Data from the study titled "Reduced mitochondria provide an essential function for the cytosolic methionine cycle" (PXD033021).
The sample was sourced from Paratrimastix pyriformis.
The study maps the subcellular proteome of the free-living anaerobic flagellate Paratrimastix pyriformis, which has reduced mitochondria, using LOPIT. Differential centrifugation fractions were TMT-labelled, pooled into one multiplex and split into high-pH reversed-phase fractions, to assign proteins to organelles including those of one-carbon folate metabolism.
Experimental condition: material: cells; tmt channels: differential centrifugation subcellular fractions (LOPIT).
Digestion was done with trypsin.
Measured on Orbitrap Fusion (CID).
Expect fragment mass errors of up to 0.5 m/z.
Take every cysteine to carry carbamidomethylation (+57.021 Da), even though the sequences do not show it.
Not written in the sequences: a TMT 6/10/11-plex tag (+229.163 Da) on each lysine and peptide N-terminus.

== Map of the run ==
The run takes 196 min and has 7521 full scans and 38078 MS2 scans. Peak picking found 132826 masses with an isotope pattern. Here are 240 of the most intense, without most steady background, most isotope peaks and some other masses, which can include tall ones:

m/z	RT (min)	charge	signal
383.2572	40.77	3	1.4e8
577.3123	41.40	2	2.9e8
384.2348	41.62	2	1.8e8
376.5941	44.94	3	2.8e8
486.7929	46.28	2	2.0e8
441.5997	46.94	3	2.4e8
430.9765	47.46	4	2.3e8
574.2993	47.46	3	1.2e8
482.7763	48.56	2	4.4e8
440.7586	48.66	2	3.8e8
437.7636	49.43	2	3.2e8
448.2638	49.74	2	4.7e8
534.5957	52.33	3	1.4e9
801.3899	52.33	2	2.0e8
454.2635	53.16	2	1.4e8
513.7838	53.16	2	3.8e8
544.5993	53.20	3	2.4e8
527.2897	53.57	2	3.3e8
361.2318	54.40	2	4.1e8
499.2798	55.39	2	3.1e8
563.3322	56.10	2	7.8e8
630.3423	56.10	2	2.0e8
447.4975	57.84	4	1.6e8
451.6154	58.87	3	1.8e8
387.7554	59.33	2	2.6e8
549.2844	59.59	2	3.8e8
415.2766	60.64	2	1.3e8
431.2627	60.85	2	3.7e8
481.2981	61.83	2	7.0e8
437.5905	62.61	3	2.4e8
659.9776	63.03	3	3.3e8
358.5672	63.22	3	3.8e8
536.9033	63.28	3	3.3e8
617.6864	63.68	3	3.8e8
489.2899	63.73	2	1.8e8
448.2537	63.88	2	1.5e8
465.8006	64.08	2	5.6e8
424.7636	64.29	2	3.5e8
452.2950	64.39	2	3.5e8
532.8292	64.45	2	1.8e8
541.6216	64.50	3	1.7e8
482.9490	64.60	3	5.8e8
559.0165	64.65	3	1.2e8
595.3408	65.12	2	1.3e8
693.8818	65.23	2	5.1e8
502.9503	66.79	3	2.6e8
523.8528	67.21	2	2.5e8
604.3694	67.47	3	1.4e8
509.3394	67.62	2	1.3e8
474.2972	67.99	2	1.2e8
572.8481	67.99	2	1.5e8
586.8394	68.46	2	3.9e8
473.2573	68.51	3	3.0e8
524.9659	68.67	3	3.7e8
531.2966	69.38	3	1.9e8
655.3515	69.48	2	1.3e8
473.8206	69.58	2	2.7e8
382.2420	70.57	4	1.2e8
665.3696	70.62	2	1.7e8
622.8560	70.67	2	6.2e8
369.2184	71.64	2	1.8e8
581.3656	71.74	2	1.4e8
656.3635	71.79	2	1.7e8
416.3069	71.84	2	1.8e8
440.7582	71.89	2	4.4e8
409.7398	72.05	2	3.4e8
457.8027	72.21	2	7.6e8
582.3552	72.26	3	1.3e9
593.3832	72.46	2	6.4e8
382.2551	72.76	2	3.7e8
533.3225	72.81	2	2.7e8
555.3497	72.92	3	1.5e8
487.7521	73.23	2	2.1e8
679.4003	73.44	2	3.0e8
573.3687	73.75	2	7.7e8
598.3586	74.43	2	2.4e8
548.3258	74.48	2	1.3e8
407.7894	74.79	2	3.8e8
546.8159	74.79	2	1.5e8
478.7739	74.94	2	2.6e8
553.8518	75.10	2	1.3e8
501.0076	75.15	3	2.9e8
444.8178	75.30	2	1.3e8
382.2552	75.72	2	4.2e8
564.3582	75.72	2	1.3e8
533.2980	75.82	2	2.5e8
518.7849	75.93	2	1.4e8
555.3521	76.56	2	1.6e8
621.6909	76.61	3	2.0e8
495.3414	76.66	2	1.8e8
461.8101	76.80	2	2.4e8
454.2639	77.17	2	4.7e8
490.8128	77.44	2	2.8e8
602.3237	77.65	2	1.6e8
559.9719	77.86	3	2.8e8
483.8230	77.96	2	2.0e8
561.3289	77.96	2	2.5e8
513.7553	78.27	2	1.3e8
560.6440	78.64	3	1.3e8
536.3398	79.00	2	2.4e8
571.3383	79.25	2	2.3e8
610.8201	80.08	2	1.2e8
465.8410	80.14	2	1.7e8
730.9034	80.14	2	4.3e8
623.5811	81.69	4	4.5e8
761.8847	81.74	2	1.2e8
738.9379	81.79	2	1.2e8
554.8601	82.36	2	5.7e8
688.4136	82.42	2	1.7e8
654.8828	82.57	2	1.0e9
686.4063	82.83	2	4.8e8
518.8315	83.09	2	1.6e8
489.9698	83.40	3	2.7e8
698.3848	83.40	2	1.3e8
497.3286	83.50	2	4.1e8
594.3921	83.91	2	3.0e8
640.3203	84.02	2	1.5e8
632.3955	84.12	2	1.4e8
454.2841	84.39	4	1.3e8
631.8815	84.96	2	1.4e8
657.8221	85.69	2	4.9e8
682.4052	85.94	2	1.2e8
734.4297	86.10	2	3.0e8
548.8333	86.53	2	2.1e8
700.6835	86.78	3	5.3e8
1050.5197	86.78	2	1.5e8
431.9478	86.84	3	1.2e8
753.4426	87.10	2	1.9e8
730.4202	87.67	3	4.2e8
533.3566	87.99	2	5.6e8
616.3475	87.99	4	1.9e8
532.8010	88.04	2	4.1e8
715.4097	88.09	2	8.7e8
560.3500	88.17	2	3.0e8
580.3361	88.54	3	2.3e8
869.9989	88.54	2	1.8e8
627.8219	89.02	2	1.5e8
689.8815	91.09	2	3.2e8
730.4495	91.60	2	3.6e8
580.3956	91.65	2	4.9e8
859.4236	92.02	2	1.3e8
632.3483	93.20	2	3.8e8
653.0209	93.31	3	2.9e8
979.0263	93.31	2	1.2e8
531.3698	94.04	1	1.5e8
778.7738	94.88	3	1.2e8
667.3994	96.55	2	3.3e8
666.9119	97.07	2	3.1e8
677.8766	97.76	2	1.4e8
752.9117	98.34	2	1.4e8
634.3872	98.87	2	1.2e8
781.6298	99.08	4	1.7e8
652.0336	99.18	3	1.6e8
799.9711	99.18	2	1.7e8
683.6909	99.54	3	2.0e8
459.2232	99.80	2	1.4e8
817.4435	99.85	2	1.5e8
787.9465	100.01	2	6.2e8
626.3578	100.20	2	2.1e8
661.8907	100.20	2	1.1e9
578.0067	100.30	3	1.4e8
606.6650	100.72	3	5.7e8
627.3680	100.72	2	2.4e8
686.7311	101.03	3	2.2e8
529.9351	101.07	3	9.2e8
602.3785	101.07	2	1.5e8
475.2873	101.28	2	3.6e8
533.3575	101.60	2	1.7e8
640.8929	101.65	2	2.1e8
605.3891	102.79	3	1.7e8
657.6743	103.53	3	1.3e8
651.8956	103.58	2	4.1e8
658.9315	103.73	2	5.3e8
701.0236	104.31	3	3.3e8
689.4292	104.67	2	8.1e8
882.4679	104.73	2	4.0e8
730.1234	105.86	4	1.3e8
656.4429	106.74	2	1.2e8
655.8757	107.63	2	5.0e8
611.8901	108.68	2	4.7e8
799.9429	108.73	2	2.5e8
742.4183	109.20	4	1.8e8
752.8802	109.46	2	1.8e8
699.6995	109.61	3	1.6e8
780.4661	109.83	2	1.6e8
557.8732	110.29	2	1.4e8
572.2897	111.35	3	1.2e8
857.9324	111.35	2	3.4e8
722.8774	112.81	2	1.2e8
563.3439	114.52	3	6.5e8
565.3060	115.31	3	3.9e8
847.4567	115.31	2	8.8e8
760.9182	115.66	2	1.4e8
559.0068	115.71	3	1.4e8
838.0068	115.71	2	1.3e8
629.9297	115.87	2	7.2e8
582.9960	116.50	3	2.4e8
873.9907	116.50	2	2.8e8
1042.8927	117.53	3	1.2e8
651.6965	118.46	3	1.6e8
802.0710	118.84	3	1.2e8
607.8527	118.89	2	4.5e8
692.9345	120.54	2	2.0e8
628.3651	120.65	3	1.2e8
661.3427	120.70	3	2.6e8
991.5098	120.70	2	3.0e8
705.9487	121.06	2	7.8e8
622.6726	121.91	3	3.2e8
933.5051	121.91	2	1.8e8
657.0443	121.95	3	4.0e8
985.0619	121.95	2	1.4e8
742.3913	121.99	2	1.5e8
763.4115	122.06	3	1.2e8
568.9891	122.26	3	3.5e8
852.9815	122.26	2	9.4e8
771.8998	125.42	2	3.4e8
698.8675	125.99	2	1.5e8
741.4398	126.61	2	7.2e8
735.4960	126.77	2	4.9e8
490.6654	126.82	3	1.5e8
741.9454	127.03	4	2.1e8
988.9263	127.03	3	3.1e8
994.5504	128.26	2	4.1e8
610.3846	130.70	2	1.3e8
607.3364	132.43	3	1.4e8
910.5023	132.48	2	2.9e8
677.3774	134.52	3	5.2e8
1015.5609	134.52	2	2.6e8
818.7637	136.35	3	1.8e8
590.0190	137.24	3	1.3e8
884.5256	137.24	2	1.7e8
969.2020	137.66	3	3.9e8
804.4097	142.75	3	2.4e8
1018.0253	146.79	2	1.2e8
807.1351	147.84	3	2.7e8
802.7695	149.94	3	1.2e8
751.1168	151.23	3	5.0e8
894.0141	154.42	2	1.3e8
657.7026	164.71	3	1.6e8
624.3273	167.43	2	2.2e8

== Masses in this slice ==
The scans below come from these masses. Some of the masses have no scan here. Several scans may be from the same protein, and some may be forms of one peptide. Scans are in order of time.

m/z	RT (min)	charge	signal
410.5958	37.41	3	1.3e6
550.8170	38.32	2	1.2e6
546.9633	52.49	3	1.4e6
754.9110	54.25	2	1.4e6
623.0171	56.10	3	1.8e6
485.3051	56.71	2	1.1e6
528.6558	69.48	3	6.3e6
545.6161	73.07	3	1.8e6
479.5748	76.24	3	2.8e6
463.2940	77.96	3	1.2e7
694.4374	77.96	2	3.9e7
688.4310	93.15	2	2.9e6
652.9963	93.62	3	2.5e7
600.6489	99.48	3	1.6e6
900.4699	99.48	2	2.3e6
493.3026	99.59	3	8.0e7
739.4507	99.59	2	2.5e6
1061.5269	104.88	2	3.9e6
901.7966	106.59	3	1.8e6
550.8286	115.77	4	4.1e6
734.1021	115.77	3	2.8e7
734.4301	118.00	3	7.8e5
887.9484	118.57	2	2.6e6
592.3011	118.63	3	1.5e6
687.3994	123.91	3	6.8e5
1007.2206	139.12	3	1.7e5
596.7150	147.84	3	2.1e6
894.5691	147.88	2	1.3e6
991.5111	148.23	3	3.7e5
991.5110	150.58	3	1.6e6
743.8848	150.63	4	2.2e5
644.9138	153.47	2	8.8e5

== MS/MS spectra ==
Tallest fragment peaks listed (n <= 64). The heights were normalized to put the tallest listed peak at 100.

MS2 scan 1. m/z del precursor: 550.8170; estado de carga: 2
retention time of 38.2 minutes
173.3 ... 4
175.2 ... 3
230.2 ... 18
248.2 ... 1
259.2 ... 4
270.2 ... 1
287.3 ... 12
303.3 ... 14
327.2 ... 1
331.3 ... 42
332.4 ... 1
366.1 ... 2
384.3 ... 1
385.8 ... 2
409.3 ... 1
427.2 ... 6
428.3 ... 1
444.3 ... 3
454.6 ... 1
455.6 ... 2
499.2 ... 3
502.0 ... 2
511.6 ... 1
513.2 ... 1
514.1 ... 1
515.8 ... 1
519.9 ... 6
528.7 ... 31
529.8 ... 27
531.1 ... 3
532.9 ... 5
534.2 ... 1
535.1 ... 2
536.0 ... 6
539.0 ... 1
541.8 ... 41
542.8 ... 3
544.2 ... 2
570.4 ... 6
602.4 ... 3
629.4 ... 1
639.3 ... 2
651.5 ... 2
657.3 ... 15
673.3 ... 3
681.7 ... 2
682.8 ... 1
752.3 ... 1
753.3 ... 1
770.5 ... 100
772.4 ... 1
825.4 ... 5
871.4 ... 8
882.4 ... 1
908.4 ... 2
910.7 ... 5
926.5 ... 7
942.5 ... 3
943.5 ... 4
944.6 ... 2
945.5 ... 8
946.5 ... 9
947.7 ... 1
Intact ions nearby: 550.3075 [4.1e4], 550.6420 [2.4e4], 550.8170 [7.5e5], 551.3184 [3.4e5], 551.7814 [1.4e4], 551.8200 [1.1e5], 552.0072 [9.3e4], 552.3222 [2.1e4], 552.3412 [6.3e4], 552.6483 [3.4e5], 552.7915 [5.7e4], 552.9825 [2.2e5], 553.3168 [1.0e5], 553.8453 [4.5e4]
Interpreted peaks:
175.2  y1
444.3  y4
602.4  y6
673.3  y7
770.5  y8
331.3  b1
499.2  b3
570.4  b4
657.3  b5
825.4  b7
926.5  b8
259.2  y2-NH3
427.2  y4-NH3
639.3  b5-H2O
303.3  a1
541.8  precursor-H2O^2
Best match: TPAASPATR (98%)

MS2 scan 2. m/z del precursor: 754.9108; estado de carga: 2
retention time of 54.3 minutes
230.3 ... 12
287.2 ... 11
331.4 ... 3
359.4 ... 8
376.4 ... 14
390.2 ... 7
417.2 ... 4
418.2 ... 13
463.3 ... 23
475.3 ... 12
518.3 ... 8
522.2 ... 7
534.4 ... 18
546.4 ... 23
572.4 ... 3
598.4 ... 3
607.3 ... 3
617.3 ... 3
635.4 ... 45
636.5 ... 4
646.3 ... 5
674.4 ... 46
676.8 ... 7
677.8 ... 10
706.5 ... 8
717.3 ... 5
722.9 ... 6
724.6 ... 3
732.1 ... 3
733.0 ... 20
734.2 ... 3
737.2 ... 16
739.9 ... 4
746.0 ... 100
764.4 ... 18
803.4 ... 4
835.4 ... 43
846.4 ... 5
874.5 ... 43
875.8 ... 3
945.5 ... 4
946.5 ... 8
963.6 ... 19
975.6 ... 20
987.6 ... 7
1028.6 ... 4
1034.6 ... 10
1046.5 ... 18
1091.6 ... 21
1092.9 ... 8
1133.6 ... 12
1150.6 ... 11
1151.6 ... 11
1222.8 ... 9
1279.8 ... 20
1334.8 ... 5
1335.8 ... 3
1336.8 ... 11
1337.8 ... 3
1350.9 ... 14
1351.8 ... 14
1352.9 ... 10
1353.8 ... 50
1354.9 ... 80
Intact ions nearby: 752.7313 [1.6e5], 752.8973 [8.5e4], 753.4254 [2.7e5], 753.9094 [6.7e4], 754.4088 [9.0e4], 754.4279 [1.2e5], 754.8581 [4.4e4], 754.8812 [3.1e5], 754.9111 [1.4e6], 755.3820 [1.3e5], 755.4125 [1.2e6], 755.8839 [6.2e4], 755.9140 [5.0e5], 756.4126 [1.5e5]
Interpreted peaks:
376.4  y1
463.3  y2
534.4  y3
635.4  y4
764.4  y5
835.4  y6
963.6  y7
1034.6  y8
1091.6  y9
1222.8  y10
287.2  b1
418.2  b2
475.3  b3
546.4  b4
674.4  b5
874.5  b7
975.6  b8
1046.5  b9
1133.6  b10
359.4  y1-NH3
945.5  y7-H2O
946.5  y7-NH3
1028.6  b9-H2O
390.2  a2
846.4  a7
518.3  a4 or y8^2
746.0  precursor-H2O^2
636.5  y4 13C
Best match: GMGAQAETASK (99%)

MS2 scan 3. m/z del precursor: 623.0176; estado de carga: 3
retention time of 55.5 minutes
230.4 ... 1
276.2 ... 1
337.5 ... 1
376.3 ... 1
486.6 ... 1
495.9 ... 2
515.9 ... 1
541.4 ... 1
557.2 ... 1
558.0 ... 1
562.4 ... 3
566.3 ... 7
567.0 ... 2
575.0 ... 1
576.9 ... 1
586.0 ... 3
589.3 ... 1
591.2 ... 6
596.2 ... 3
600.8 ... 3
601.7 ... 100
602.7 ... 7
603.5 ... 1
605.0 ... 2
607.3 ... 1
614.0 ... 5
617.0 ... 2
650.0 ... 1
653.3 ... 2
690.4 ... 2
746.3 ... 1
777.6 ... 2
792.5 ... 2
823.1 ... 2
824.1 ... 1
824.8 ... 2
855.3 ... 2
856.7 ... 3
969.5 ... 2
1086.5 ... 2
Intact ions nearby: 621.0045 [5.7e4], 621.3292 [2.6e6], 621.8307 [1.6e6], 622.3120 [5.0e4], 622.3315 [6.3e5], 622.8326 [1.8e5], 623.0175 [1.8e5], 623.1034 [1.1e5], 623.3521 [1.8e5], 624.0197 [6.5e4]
Interpreted peaks: none
Best match: no peptide assigned

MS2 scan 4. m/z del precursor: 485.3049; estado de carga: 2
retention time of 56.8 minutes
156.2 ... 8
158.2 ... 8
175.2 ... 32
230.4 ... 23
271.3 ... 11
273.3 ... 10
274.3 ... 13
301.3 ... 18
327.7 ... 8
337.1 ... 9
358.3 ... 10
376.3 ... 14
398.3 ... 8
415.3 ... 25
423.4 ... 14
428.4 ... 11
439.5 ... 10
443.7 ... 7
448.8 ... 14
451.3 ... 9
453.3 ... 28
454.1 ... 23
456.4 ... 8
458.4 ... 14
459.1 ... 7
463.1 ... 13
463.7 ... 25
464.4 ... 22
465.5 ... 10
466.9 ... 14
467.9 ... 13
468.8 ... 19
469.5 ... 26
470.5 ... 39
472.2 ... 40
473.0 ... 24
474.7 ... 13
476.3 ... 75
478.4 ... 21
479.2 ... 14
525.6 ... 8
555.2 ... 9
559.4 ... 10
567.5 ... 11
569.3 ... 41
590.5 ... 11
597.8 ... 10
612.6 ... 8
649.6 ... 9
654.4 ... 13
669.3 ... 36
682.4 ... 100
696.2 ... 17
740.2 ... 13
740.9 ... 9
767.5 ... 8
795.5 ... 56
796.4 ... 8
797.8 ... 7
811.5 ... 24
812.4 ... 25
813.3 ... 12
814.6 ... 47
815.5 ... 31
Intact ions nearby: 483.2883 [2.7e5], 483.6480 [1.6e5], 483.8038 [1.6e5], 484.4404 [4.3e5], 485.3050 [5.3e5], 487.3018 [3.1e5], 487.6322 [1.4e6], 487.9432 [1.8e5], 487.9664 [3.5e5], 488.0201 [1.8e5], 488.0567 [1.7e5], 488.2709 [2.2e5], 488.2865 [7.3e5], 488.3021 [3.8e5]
Interpreted peaks:
175.2  y1
458.4  y4
669.3  y7
301.3  b1
358.3  b2
415.3  b3
569.3  b5
682.4  b6
795.5  b7
158.2  y1-NH3
273.3  a1
476.3  precursor-H2O^2
796.4  b7 13C
Best match: AGGPGIIR (99%)

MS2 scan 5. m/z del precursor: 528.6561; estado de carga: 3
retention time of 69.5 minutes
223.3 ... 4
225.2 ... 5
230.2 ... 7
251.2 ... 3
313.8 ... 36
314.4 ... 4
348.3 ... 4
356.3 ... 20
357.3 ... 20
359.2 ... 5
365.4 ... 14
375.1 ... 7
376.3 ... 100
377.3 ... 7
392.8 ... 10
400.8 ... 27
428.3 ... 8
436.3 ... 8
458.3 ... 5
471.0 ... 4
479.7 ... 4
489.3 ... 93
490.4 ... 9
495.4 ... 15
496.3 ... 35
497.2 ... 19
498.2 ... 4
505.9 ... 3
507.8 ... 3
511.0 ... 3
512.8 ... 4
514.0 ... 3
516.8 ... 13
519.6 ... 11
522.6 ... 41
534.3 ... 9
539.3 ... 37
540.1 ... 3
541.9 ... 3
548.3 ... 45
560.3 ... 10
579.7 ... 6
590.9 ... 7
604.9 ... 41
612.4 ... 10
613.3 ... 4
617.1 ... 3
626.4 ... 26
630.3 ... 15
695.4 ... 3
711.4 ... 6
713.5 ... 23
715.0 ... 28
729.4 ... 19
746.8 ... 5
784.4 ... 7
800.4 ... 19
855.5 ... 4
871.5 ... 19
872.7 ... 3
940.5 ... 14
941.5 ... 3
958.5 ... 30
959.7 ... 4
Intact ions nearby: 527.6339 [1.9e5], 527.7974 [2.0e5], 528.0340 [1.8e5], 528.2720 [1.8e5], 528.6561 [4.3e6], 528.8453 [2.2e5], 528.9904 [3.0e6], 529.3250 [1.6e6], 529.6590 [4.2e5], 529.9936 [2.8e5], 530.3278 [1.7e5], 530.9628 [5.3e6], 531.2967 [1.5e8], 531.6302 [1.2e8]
Interpreted peaks:
376.3  y1
489.3  y2
626.4  y3
313.8  y3^2
713.5  y4
784.4  y5
392.8  y5^2
855.5  y6
428.3  y6^2
458.3  b2
630.3  b4
729.4  b5
365.4  b5^2
800.4  b6
400.8  b6^2
871.5  b7
436.3  b7^2
958.5  b8
548.3  b9^2
604.9  b10^2
695.4  y4-H2O
612.4  b4-H2O
356.3  b5-H2O^2
940.5  b8-H2O
539.3  b9-H2O^2
522.6  precursor-H2O^3
377.3  y1 13C
490.4  y2 13C
872.7  b7 13C
941.5  b8-H2O 13C
959.7  b8 13C
Best match: EVATVAASHIK (99%)

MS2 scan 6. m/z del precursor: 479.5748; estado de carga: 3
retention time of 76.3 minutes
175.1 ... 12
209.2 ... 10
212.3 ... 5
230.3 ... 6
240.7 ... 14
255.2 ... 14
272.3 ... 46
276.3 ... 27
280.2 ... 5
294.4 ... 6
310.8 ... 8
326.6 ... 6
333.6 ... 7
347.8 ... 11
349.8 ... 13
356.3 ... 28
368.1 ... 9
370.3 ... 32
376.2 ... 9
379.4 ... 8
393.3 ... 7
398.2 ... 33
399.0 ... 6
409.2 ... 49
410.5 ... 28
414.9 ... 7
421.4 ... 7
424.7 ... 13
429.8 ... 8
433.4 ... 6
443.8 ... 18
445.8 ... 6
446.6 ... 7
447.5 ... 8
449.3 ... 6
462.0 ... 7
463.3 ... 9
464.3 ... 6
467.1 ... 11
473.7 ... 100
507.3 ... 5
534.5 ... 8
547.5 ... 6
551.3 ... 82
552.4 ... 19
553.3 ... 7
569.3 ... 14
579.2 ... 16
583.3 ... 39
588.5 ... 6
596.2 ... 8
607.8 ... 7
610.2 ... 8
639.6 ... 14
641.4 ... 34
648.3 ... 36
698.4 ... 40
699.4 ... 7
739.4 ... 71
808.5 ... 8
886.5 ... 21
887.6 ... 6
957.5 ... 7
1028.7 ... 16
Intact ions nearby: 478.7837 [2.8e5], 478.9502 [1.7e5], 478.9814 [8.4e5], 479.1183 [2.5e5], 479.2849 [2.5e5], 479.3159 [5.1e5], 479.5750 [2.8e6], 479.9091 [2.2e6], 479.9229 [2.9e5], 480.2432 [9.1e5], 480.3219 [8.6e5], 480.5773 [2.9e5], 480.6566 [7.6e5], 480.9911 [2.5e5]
Interpreted peaks:
175.1  y1
272.3  y2
409.2  y3
240.7  y4^2
276.3  y5^2
698.4  y6
349.8  y6^2
429.8  y7^2
393.3  b1
579.2  b2
739.4  b3
370.3  b3^2
886.5  b4
443.8  b4^2
957.5  b5
1028.7  b6
583.3  b7^2
255.2  y2-NH3
463.3  y4-NH3
551.3  y5 or a2
473.7  precursor-H2O^3
699.4  y6 13C
887.6  b4 13C
Best match: YWCFAAHPR (99%)

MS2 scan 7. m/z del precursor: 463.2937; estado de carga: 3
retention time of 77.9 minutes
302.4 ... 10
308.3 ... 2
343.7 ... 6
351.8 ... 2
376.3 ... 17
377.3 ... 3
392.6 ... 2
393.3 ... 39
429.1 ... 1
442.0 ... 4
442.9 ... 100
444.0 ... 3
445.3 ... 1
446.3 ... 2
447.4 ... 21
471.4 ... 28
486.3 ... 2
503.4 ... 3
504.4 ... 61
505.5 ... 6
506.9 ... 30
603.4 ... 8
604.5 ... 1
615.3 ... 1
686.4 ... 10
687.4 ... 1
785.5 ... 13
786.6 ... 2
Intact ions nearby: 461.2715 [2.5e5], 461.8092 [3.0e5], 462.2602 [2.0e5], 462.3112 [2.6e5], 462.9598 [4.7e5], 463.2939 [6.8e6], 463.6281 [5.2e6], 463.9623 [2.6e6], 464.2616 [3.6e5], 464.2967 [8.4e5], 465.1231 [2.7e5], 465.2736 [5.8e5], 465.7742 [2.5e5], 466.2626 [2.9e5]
Interpreted peaks:
376.3  y1
447.4  y2
504.4  y3
603.4  y4
302.4  y4^2
686.4  b5
343.7  b5^2
785.5  b6
393.3  b6^2
442.9  b7^2
471.4  b8^2
506.9  b9^2
486.3  y3-H2O
377.3  y1 13C
505.5  y3 13C
604.5  y4 13C
687.4  b5 13C
786.6  b6 13C
Best match: SQVAAVVGAK (99%)

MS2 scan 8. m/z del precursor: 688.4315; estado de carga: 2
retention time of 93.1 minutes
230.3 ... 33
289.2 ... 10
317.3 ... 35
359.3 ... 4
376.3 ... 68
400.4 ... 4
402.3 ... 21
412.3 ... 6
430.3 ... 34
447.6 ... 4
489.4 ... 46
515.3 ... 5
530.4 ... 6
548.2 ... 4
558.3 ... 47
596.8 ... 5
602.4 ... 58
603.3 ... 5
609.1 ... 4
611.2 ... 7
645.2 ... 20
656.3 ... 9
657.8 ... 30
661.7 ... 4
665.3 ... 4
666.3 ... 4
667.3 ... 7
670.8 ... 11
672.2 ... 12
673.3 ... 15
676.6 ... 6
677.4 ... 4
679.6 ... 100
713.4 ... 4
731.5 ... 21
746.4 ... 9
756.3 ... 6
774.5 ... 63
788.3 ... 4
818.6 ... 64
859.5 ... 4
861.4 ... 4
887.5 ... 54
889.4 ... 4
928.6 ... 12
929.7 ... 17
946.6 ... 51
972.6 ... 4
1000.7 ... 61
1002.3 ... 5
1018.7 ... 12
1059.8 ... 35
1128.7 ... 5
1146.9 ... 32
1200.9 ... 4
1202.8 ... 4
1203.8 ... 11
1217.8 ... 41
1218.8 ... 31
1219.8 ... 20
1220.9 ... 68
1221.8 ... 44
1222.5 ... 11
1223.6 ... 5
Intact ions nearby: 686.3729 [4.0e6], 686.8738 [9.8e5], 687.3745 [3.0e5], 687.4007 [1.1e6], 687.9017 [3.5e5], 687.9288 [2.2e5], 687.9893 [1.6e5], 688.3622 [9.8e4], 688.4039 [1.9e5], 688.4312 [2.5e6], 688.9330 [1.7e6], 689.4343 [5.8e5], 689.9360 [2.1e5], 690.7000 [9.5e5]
Interpreted peaks:
376.3  y1
489.4  y2
602.4  y3
731.5  y4
818.6  y5
946.6  y6
1059.8  y7
317.3  b1
430.3  b2
558.3  b3
774.5  b5
887.5  b6
1000.7  b7
359.3  y1-NH3
928.6  y6-H2O
929.7  y6-NH3
412.3  b2-H2O
756.3  b5-H2O
289.2  a1
402.3  a2
746.4  a5
859.5  a6
972.6  a7
679.6  precursor-H2O^2
603.3  y3 13C
Best match: SIQSELLK (99%)

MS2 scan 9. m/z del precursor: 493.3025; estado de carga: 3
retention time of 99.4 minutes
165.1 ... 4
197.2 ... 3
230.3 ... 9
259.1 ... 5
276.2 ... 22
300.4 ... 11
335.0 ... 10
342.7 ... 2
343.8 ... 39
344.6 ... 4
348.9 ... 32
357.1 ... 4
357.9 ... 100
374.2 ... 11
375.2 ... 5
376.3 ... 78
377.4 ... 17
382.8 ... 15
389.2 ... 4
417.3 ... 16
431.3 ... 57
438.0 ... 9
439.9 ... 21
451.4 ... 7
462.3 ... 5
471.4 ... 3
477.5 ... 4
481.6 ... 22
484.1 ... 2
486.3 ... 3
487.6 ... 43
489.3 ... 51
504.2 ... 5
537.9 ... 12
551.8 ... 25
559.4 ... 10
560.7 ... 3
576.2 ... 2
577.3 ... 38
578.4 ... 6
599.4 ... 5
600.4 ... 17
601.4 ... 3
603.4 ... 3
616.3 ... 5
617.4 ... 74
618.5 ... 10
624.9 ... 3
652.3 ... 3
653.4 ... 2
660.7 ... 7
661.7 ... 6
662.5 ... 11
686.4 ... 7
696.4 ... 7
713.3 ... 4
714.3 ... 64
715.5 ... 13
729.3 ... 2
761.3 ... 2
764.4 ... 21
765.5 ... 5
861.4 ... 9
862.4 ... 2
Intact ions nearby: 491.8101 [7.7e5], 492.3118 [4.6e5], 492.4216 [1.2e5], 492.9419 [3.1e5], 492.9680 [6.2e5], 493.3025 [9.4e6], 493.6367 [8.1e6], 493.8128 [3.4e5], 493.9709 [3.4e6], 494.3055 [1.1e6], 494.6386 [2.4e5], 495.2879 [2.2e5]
Interpreted peaks:
376.3  y1
489.3  y2
617.4  y3
764.4  y4
382.8  y4^2
451.4  y5^2
577.3  b3
714.3  b4
357.9  b4^2
861.4  b5
431.3  b5^2
599.4  y3-H2O
600.4  y3-NH3
559.4  b3-H2O
696.4  b4-H2O
348.9  b4-H2O^2
462.3  a2
551.8  b7^2 or y7^2
487.6  precursor-H2O^3
377.4  y1 13C
578.4  b3 13C
601.4  y3-NH3 13C
618.5  y3 13C
715.5  b4 13C
765.5  y4 13C
862.4  b5 13C
Best match: FLSHFQIK (99%)

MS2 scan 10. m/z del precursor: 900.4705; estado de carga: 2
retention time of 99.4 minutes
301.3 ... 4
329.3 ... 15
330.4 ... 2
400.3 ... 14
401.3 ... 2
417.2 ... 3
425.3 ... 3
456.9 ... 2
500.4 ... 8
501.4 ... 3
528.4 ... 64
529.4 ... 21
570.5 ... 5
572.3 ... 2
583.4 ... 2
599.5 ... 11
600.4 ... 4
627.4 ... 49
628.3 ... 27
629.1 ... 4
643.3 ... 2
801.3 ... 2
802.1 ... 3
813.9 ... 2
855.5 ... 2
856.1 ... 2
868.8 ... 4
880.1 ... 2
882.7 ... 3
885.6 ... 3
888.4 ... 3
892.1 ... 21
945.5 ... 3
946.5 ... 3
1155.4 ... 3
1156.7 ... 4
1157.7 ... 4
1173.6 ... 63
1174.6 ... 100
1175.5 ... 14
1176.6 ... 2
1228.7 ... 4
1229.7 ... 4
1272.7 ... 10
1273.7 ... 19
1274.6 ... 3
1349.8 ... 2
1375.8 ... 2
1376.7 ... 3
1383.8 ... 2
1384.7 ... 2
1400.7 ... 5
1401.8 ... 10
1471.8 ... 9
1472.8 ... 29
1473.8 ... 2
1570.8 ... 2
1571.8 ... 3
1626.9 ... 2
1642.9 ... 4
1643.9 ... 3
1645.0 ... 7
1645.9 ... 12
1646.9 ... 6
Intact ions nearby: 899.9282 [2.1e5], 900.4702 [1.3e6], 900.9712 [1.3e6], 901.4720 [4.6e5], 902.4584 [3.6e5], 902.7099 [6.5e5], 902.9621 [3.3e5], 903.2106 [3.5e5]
Interpreted peaks:
425.3  y3
572.3  y4
643.3  y5
888.4  y8
945.5  y9
1173.6  y11
1272.7  y12
1400.7  y13
1471.8  y14
329.3  b1
400.3  b2
528.4  b3
627.4  b4
855.5  b6
1157.7  b10
1228.7  b11
1375.8  b12
1156.7  y11-NH3
301.3  a1
500.4  a3
599.5  a4
529.4  b3 13C
1229.7  b11 13C
Best match: VAQVPMGSSAAFYSR (99%)

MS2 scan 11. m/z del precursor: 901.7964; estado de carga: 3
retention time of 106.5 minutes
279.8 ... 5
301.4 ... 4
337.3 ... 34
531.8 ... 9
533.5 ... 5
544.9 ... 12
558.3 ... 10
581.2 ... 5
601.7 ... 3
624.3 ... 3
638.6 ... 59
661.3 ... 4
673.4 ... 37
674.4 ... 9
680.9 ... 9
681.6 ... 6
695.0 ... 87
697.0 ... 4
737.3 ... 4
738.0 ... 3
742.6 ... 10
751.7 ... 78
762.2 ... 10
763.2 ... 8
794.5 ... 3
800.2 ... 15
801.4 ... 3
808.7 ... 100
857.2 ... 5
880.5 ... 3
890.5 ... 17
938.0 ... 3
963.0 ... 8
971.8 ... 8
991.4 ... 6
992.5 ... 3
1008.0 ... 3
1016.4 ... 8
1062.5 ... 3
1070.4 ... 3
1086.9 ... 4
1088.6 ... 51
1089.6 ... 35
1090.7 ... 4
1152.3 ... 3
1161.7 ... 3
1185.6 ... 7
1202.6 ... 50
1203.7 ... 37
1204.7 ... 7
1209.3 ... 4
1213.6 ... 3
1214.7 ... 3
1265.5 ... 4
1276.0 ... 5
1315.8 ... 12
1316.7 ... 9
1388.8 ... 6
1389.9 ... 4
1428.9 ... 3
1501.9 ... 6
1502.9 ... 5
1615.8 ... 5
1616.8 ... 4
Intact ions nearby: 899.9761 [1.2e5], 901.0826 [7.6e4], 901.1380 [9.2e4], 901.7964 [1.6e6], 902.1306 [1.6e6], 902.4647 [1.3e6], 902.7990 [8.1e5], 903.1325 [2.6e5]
Interpreted peaks:
533.5  y4
661.3  y5
762.2  y6
890.5  y7
991.4  y8
1088.6  y9
544.9  y9^2
1202.6  y10
1315.8  y11
1428.9  y12
1016.4  y17^2
558.3  b3
279.8  b3^2
673.4  b4
337.3  b4^2
1062.5  b7
531.8  b7^2
1161.7  b8
638.6  b9^2
1388.8  b10
695.0  b10^2
1501.9  b11
751.7  b11^2
1615.8  b12
808.7  b12^2
857.2  b13^2
971.8  b15^2
1265.5  b20^2
1185.6  y10-NH3
742.6  b11-H2O^2
674.4  b4 13C
992.5  y8 13C
1089.6  y9 13C
1203.7  y10 13C
1316.7  y11 13C
1389.9  b10 13C
1502.9  b11 13C
1616.8  b12 13C
Best match: GRDDPYEVNLINPTQTQMNLR (99%)

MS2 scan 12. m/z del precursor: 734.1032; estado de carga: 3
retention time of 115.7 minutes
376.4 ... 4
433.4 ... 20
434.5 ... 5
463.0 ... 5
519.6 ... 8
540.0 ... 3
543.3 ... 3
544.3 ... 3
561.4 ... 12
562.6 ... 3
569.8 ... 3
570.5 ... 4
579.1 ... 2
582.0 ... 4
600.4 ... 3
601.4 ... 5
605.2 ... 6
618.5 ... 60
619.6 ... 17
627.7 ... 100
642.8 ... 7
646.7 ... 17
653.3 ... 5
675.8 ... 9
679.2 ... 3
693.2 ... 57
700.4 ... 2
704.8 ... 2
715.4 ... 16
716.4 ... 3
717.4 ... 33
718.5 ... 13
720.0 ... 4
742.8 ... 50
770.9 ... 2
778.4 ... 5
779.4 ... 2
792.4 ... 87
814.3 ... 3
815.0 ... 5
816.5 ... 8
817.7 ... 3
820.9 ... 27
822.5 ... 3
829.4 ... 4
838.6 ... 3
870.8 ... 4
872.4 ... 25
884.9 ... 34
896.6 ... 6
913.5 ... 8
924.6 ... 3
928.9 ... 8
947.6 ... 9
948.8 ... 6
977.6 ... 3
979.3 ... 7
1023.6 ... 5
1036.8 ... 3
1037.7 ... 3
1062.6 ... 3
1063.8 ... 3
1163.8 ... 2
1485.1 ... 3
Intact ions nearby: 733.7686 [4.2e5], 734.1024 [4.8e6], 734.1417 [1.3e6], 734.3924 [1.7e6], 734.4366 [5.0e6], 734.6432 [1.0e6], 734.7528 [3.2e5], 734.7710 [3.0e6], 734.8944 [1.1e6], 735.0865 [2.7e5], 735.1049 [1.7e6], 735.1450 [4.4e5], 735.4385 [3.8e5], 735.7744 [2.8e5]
Interpreted peaks:
376.4  y1
433.4  y2
561.4  y3
618.5  y4
717.4  y5
816.5  y6
947.6  y7
1062.6  y8
1163.8  y9
924.6  b7
463.0  b7^2
519.6  b8^2
627.7  b10^2
693.2  b11^2
742.8  b12^2
792.4  b13^2
820.9  b14^2
884.9  b15^2
601.4  y4-NH3
700.4  y5-NH3
896.6  a7
434.5  y2 13C
562.6  y3 13C
619.6  y4 13C
718.5  y5 13C
817.7  y6 13C
948.8  y7 13C
Best match: RLPSGLAITDMVVGQGK (99%)

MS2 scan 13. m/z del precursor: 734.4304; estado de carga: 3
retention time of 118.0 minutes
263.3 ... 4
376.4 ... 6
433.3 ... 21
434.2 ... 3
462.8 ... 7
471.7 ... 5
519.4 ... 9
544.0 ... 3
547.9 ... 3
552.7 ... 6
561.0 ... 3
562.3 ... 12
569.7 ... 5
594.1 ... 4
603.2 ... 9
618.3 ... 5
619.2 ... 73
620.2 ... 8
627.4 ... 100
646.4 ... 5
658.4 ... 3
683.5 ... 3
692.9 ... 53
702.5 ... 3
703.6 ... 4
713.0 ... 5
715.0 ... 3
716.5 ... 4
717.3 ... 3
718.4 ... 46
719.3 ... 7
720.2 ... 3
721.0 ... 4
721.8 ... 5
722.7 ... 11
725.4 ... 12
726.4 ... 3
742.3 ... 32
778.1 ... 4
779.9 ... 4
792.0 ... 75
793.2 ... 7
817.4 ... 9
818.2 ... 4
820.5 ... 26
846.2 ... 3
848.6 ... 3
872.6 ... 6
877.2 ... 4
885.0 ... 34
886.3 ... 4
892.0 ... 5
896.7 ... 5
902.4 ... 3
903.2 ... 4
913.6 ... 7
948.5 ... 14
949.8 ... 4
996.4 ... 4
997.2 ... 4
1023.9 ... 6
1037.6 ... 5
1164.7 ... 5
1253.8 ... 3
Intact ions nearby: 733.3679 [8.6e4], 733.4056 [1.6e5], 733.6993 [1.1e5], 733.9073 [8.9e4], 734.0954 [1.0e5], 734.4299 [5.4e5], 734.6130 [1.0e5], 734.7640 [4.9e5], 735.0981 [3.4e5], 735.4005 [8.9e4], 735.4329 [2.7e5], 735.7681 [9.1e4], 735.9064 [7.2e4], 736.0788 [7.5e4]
Against scan 12, the neutral mass is about 0.98 Da heavier. Shared peaks include scan 12's b10^2, b11^2, b12^2, b13^2, b14^2, b15^2, y1 and y2.
Interpreted peaks:
376.4  y1
433.3  y2
562.3  y3
619.2  y4
718.4  y5
817.4  y6
948.5  y7
1164.7  y9
683.5  b4
462.8  b7^2
1037.6  b8
519.4  b8^2
1253.8  b10
627.4  b10^2
692.9  b11^2
742.3  b12^2
792.0  b13^2
820.5  b14^2
885.0  b15^2
913.6  b16^2
722.7  y12-H2O^2 or y12-NH3^2
434.2  y2 13C
620.2  y4 13C
719.3  y5 13C
Best match: RLPSGLAITDMVVGQ[Deamidated]GK (99%)

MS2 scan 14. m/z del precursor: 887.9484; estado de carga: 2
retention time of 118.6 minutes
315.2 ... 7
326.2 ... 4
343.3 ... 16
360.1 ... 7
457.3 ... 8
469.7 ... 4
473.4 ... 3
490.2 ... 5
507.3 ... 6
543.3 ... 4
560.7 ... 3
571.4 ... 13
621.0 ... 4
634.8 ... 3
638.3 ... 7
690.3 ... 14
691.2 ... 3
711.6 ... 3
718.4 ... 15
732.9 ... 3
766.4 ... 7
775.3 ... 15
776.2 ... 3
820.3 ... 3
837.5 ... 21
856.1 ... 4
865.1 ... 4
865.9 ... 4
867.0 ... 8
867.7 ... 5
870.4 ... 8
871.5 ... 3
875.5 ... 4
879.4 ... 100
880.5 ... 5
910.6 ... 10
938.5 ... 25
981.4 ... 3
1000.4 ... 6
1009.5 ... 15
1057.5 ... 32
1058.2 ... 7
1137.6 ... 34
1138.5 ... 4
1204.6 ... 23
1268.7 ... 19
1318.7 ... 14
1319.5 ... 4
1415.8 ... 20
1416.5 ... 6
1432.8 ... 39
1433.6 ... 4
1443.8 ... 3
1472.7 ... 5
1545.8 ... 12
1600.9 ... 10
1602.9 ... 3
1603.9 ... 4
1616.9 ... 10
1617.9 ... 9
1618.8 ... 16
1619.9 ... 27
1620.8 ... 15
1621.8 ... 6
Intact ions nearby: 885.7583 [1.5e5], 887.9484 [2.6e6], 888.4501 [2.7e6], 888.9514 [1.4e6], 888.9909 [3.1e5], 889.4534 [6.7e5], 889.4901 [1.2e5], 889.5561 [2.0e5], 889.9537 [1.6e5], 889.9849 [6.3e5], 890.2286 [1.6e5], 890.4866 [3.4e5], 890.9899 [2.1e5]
Interpreted peaks:
507.3  y4
638.3  y5
766.4  y6
837.5  y7
1000.4  y8
1057.5  y9
1204.6  y10
1318.7  y11
1432.8  y12
343.3  b1
457.3  b2
571.4  b3
718.4  b4
775.3  b5
938.5  b6
1009.5  b7
1137.6  b8
1268.7  b9
1415.8  b10
1472.7  b11
1600.9  b12
490.2  y4-NH3
315.2  a1
543.3  a3
690.3  a4
910.6  a6
879.4  precursor-H2O^2
776.2  b5 13C
1138.5  b8 13C
1319.5  y11 13C
Best match: LNNFGYAQMFGQR (99%)

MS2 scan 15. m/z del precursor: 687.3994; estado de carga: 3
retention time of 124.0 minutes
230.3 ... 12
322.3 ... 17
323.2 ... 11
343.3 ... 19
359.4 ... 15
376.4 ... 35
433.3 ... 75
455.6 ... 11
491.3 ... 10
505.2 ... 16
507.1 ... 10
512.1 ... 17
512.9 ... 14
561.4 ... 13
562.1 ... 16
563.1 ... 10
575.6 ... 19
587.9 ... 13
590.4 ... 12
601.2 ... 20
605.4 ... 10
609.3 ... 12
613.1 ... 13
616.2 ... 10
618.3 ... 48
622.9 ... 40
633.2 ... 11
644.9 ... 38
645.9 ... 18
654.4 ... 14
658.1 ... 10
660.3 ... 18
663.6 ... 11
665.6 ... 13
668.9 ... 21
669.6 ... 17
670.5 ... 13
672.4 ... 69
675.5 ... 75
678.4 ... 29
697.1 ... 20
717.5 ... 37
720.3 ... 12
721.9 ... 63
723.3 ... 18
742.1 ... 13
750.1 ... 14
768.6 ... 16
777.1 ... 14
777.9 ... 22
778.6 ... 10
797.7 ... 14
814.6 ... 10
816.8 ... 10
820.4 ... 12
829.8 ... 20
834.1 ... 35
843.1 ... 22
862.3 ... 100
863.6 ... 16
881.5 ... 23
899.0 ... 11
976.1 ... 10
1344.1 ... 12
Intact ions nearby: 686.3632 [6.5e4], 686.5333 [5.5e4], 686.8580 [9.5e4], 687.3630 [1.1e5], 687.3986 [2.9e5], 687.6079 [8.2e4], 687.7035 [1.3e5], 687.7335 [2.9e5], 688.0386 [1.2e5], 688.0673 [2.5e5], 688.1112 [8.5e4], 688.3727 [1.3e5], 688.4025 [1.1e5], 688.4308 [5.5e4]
Against scan 12, this peptide measures about 140.11 Da lighter. The peaks in common include that scan's y1, y2, y3, y4, y5 and y6. Shifted by that mass, divided by the ion's charge: that scan's b11^2 to 622.9 (b10^2 here), b12^2 to 672.4 (b11^2 here), b13^2 to 721.9 (b12^2 here), b15^2 to 814.6 (b14^2 here).
Interpreted peaks:
376.4  y1
433.3  y2
561.4  y3
618.3  y4
717.5  y5
816.8  y6
590.4  y9^2
343.3  b1
768.6  b6
881.5  b7
622.9  b10^2
672.4  b11^2
721.9  b12^2
814.6  b14^2
843.1  b15^2
863.6  b7-H2O
834.1  b15-H2O^2
359.4  y5^2 or y1-NH3
Best match: LPSGLAITDM[Oxidation]VVGQGK (99%)

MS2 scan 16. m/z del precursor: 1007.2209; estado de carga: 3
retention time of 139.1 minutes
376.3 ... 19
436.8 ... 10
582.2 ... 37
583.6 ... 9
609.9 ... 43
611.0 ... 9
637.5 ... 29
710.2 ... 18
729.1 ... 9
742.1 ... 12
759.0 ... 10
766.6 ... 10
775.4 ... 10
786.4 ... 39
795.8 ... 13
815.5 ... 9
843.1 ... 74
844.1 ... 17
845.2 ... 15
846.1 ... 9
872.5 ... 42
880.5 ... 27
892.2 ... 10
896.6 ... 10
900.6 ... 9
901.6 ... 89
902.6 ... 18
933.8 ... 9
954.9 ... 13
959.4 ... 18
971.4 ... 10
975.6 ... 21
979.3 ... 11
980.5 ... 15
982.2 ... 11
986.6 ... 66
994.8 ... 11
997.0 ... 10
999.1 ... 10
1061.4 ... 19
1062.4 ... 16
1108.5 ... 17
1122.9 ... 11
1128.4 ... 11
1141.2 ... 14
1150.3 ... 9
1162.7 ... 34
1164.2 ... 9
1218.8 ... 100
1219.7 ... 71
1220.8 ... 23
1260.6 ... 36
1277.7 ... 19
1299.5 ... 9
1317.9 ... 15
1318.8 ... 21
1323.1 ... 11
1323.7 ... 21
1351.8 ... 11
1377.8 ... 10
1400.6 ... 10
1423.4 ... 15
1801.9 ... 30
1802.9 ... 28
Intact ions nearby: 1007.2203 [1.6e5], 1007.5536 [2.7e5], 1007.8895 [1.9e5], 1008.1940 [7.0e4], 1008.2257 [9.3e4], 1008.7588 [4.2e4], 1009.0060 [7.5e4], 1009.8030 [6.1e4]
Interpreted peaks:
582.2  y5
710.2  y6
880.5  y8
1218.8  y11
609.9  y11^2
1317.9  y12
766.6  y14^2
980.5  y18^2
1061.4  b8
1162.7  b9
795.8  b13^2
1801.9  b15
901.6  b15^2
1423.4  b25^2
975.6  y9-H2O
1164.2  y22-H2O^2
786.4  b13-H2O^2
843.1  b14-H2O^2
1062.4  b8 13C
1802.9  b15 13C
Best match: MLNSAVSETPTQTLVPQLGLQPNPVR (90%)

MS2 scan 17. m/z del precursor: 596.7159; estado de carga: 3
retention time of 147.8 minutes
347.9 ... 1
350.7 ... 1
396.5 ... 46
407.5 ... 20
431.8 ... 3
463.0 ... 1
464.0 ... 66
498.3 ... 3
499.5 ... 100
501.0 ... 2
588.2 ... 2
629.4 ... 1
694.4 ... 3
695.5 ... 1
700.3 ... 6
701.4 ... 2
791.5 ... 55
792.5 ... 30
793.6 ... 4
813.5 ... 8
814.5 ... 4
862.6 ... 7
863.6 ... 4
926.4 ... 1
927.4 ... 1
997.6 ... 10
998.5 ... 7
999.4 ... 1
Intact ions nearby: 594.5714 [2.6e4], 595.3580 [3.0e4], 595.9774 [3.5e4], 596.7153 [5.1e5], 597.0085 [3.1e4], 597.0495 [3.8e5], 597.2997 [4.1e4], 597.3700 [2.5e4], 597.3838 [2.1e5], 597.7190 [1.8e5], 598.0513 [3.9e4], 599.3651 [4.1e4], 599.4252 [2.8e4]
Interpreted peaks:
498.3  y4
791.5  y7
396.5  y7^2
862.6  y8
431.8  y8^2
700.3  b6
813.5  b7
407.5  b7^2
464.0  b8^2
997.6  b9
499.5  b9^2
701.4  b6 13C
792.5  y7 13C
814.5  b7 13C
863.6  y8 13C
998.5  b9 13C
Best match: SLAAGALLAPPVPILR (99%)

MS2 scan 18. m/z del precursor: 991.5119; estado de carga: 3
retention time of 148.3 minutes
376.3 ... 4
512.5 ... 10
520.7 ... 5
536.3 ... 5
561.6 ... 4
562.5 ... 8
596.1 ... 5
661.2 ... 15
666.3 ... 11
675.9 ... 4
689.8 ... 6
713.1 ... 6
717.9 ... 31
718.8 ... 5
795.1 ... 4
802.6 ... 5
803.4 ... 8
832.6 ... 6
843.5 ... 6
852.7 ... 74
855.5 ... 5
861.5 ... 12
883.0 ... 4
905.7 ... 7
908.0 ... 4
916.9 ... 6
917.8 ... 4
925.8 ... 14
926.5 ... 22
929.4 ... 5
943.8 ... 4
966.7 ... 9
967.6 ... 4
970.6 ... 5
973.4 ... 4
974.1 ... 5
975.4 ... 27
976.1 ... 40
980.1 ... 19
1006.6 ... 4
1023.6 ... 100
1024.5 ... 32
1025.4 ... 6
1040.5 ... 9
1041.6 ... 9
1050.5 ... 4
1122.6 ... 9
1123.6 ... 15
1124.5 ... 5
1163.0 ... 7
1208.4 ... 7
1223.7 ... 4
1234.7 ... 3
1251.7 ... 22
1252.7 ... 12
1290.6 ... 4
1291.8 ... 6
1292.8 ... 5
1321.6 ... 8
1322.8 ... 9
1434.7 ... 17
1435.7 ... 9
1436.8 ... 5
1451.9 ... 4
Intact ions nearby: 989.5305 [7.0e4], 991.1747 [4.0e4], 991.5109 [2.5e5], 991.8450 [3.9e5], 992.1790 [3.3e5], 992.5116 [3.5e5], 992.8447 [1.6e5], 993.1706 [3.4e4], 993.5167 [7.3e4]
Interpreted peaks:
376.3  y1
536.3  y2
926.5  y5
1023.6  y6
512.5  y6^2
1122.6  y7
1251.7  y8
675.9  y9^2
1451.9  y10
883.0  y13^2
666.3  b3
1050.5  b7
1321.6  b10
1434.7  b11
717.9  b11^2
925.8  b15^2
975.4  b16^2
1006.6  y6-NH3
1234.7  y8-NH3
852.7  b14-H2O^2
916.9  b15-H2O^2
966.7  b16-H2O^2
1123.6  a8
861.5  b14^2 or b5-NH3
1024.5  y6 13C
1252.7  y8 13C
1435.7  b11 13C
Best match: YCLPN[Deamidated]GDTGIISTVEVPNYLCK (90%)

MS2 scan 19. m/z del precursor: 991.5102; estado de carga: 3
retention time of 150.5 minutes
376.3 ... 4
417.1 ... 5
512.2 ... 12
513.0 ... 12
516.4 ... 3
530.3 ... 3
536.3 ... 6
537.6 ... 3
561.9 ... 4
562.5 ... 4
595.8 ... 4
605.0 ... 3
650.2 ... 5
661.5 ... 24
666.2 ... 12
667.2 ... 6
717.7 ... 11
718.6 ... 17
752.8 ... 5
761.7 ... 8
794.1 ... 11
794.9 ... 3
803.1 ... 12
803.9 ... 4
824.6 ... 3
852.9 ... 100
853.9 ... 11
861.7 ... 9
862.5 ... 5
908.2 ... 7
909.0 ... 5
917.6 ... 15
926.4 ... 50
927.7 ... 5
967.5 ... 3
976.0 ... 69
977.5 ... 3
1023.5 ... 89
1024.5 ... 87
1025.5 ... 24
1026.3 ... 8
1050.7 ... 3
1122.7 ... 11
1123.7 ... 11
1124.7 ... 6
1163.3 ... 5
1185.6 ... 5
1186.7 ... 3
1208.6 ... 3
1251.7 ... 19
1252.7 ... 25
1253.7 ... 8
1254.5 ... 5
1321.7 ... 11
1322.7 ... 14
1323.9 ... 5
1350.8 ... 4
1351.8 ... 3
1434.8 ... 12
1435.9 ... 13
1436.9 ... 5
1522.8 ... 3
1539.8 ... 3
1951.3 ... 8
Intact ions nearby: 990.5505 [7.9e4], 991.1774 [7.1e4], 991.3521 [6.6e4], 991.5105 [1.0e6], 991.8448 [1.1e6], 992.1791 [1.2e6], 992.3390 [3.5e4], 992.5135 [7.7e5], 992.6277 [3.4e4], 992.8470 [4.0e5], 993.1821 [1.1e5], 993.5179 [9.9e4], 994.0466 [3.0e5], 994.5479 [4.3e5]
Same precursor as scan 18, but 2 min later. Shared peaks include scan 18's b10, b11, y1, y2, y6, y6^2, y7 and y8.
Interpreted peaks:
376.3  y1
536.3  y2
1023.5  y6
512.2  y6^2
1122.7  y7
561.9  y7^2
1251.7  y8
1350.8  y9
1050.7  b7
1208.6  b9
1321.7  b10
661.5  b10^2
1434.8  b11
861.7  b14^2
976.0  b16^2
803.1  b13-H2O^2
852.9  b14-H2O^2
717.7  b11^2 or y10-H2O^2
761.7  b12^2 or y11-NH3^2
926.4  b15^2 or y5
1351.8  y9 13C
1435.9  b11 13C
Best match: YCLPN[Deamidated]GDTGIISTVEVPNYLCK (90%)

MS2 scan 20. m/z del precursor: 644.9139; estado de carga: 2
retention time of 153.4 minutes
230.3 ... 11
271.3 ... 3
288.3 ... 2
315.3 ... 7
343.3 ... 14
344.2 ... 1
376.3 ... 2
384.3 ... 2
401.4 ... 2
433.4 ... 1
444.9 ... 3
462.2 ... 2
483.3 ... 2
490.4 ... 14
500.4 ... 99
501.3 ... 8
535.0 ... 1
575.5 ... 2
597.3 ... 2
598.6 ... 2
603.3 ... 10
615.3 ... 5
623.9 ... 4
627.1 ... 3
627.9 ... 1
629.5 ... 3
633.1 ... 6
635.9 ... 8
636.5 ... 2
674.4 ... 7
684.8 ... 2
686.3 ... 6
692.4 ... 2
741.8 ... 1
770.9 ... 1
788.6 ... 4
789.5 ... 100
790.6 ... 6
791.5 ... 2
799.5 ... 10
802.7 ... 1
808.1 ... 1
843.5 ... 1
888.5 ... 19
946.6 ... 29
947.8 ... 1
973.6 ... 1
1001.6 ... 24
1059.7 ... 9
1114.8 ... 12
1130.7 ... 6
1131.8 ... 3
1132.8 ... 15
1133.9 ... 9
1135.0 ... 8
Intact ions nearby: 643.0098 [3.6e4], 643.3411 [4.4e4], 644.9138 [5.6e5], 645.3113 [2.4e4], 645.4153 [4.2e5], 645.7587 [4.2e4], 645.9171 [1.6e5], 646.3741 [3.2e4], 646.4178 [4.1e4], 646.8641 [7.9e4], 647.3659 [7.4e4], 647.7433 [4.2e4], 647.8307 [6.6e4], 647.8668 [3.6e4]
Interpreted peaks:
401.4  y3
500.4  y4
615.3  y5
686.3  y6
799.5  y7
946.6  y8
343.3  b1
490.4  b2
603.3  b3
674.4  b4
789.5  b5
888.5  b6
1001.6  b7
1114.8  b8
271.3  y2-NH3
315.3  a1
635.9  precursor-H2O^2
501.3  y4 13C
790.6  b5 13C
Best match: LFLADVLLR (99%)

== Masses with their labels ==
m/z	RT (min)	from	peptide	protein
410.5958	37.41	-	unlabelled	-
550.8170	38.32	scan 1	TPAASPATR	peptidylprolyl isomerase (A0ABQ8USL5)
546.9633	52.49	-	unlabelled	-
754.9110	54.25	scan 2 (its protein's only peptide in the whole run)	GMGAQAETASK	U3 small nucleolar RNA-associated protein 18 (A0ABQ8UPA9) (rests on one peptide)
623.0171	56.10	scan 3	unlabelled	-
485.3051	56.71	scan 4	AGGPGIIR	WWE domain-containing protein (A0ABQ8UAN2)
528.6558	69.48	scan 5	EVATVAASHIK	Coatomer subunit alpha (CopA) (A0ABQ8UL54)
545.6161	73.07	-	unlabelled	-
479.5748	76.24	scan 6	YWCFAAHPR	Coatomer subunit alpha (CopA) (A0ABQ8UL54)
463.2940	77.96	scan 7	SQVAAVVGAK	peptidylprolyl isomerase (A0ABQ8USL5)
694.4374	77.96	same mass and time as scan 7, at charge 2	SQVAAVVGAK	peptidylprolyl isomerase (A0ABQ8USL5)
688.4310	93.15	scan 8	SIQSELLK	peptidylprolyl isomerase (A0ABQ8USL5)
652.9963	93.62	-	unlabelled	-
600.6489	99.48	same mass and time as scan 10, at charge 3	VAQVPMGSSAAFYSR	Coatomer subunit alpha (CopA) (A0ABQ8UL54)
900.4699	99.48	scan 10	VAQVPMGSSAAFYSR	Coatomer subunit alpha (CopA) (A0ABQ8UL54)
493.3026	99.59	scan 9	FLSHFQIK	peptidylprolyl isomerase (A0ABQ8USL5)
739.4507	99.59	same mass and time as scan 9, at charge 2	FLSHFQIK	peptidylprolyl isomerase (A0ABQ8USL5)
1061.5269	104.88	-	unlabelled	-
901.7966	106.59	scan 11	GRDDPYEVNLINPTQTQMNLR	WWE domain-containing protein (A0ABQ8UAN2)
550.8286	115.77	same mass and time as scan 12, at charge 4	RLPSGLAITDMVVGQGK	peptidylprolyl isomerase (A0ABQ8USL5)
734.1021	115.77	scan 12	RLPSGLAITDMVVGQGK	peptidylprolyl isomerase (A0ABQ8USL5)
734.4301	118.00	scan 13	RLPSGLAITDMVVGQ[Deamidated]GK	peptidylprolyl isomerase (A0ABQ8USL5)
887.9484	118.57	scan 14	LNNFGYAQMFGQR	Coatomer subunit alpha (CopA) (A0ABQ8UL54)
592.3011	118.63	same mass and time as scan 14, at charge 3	LNNFGYAQMFGQR	Coatomer subunit alpha (CopA) (A0ABQ8UL54)
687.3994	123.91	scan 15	LPSGLAITDM[Oxidation]VVGQGK	peptidylprolyl isomerase (A0ABQ8USL5)
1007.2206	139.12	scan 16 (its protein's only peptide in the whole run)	MLNSAVSETPTQTLVPQLGLQPNPVR	DEUBAD domain-containing protein (A0ABQ8UDA2) (rests on one peptide)
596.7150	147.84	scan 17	SLAAGALLAPPVPILR	Coatomer subunit alpha (CopA) (A0ABQ8UL54)
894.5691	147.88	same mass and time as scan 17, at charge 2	SLAAGALLAPPVPILR	Coatomer subunit alpha (CopA) (A0ABQ8UL54)
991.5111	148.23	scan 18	YCLPN[Deamidated]GDTGIISTVEVPNYLCK	Coatomer subunit alpha (CopA) (A0ABQ8UL54)
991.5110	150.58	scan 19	YCLPN[Deamidated]GDTGIISTVEVPNYLCK	Coatomer subunit alpha (CopA) (A0ABQ8UL54)
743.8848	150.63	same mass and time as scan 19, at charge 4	YCLPN[Deamidated]GDTGIISTVEVPNYLCK	Coatomer subunit alpha (CopA) (A0ABQ8UL54)
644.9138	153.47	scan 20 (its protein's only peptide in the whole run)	LFLADVLLR	Ras-related protein Rab-14 (A0ABQ8UUC0) (rests on one peptide)

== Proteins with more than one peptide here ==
- Scans 1, 7, 8, 9, 12, 13 and 15: 6 peptides of peptidylprolyl isomerase (PAPYR_4128, A0ABQ8USL5). These scans cover residues 261-268, 418-425, 428-437 and 544-569 of its 656 residues.
- Scans 4 and 11: 2 peptides of WWE domain-containing protein (PAPYR_10033, A0ABQ8UAN2). These scans cover residues 344-351 and 356-376 of its 656 residues.
- Scans 5, 6, 10, 14, 17, 18 and 19: 6 peptides of Coatomer subunit alpha (CopA) (PAPYR_4014, A0ABQ8UL54). These scans cover residues 299-307, 406-420, 481-491, 578-599, 870-885 and 1187-1199 of its 1286 residues.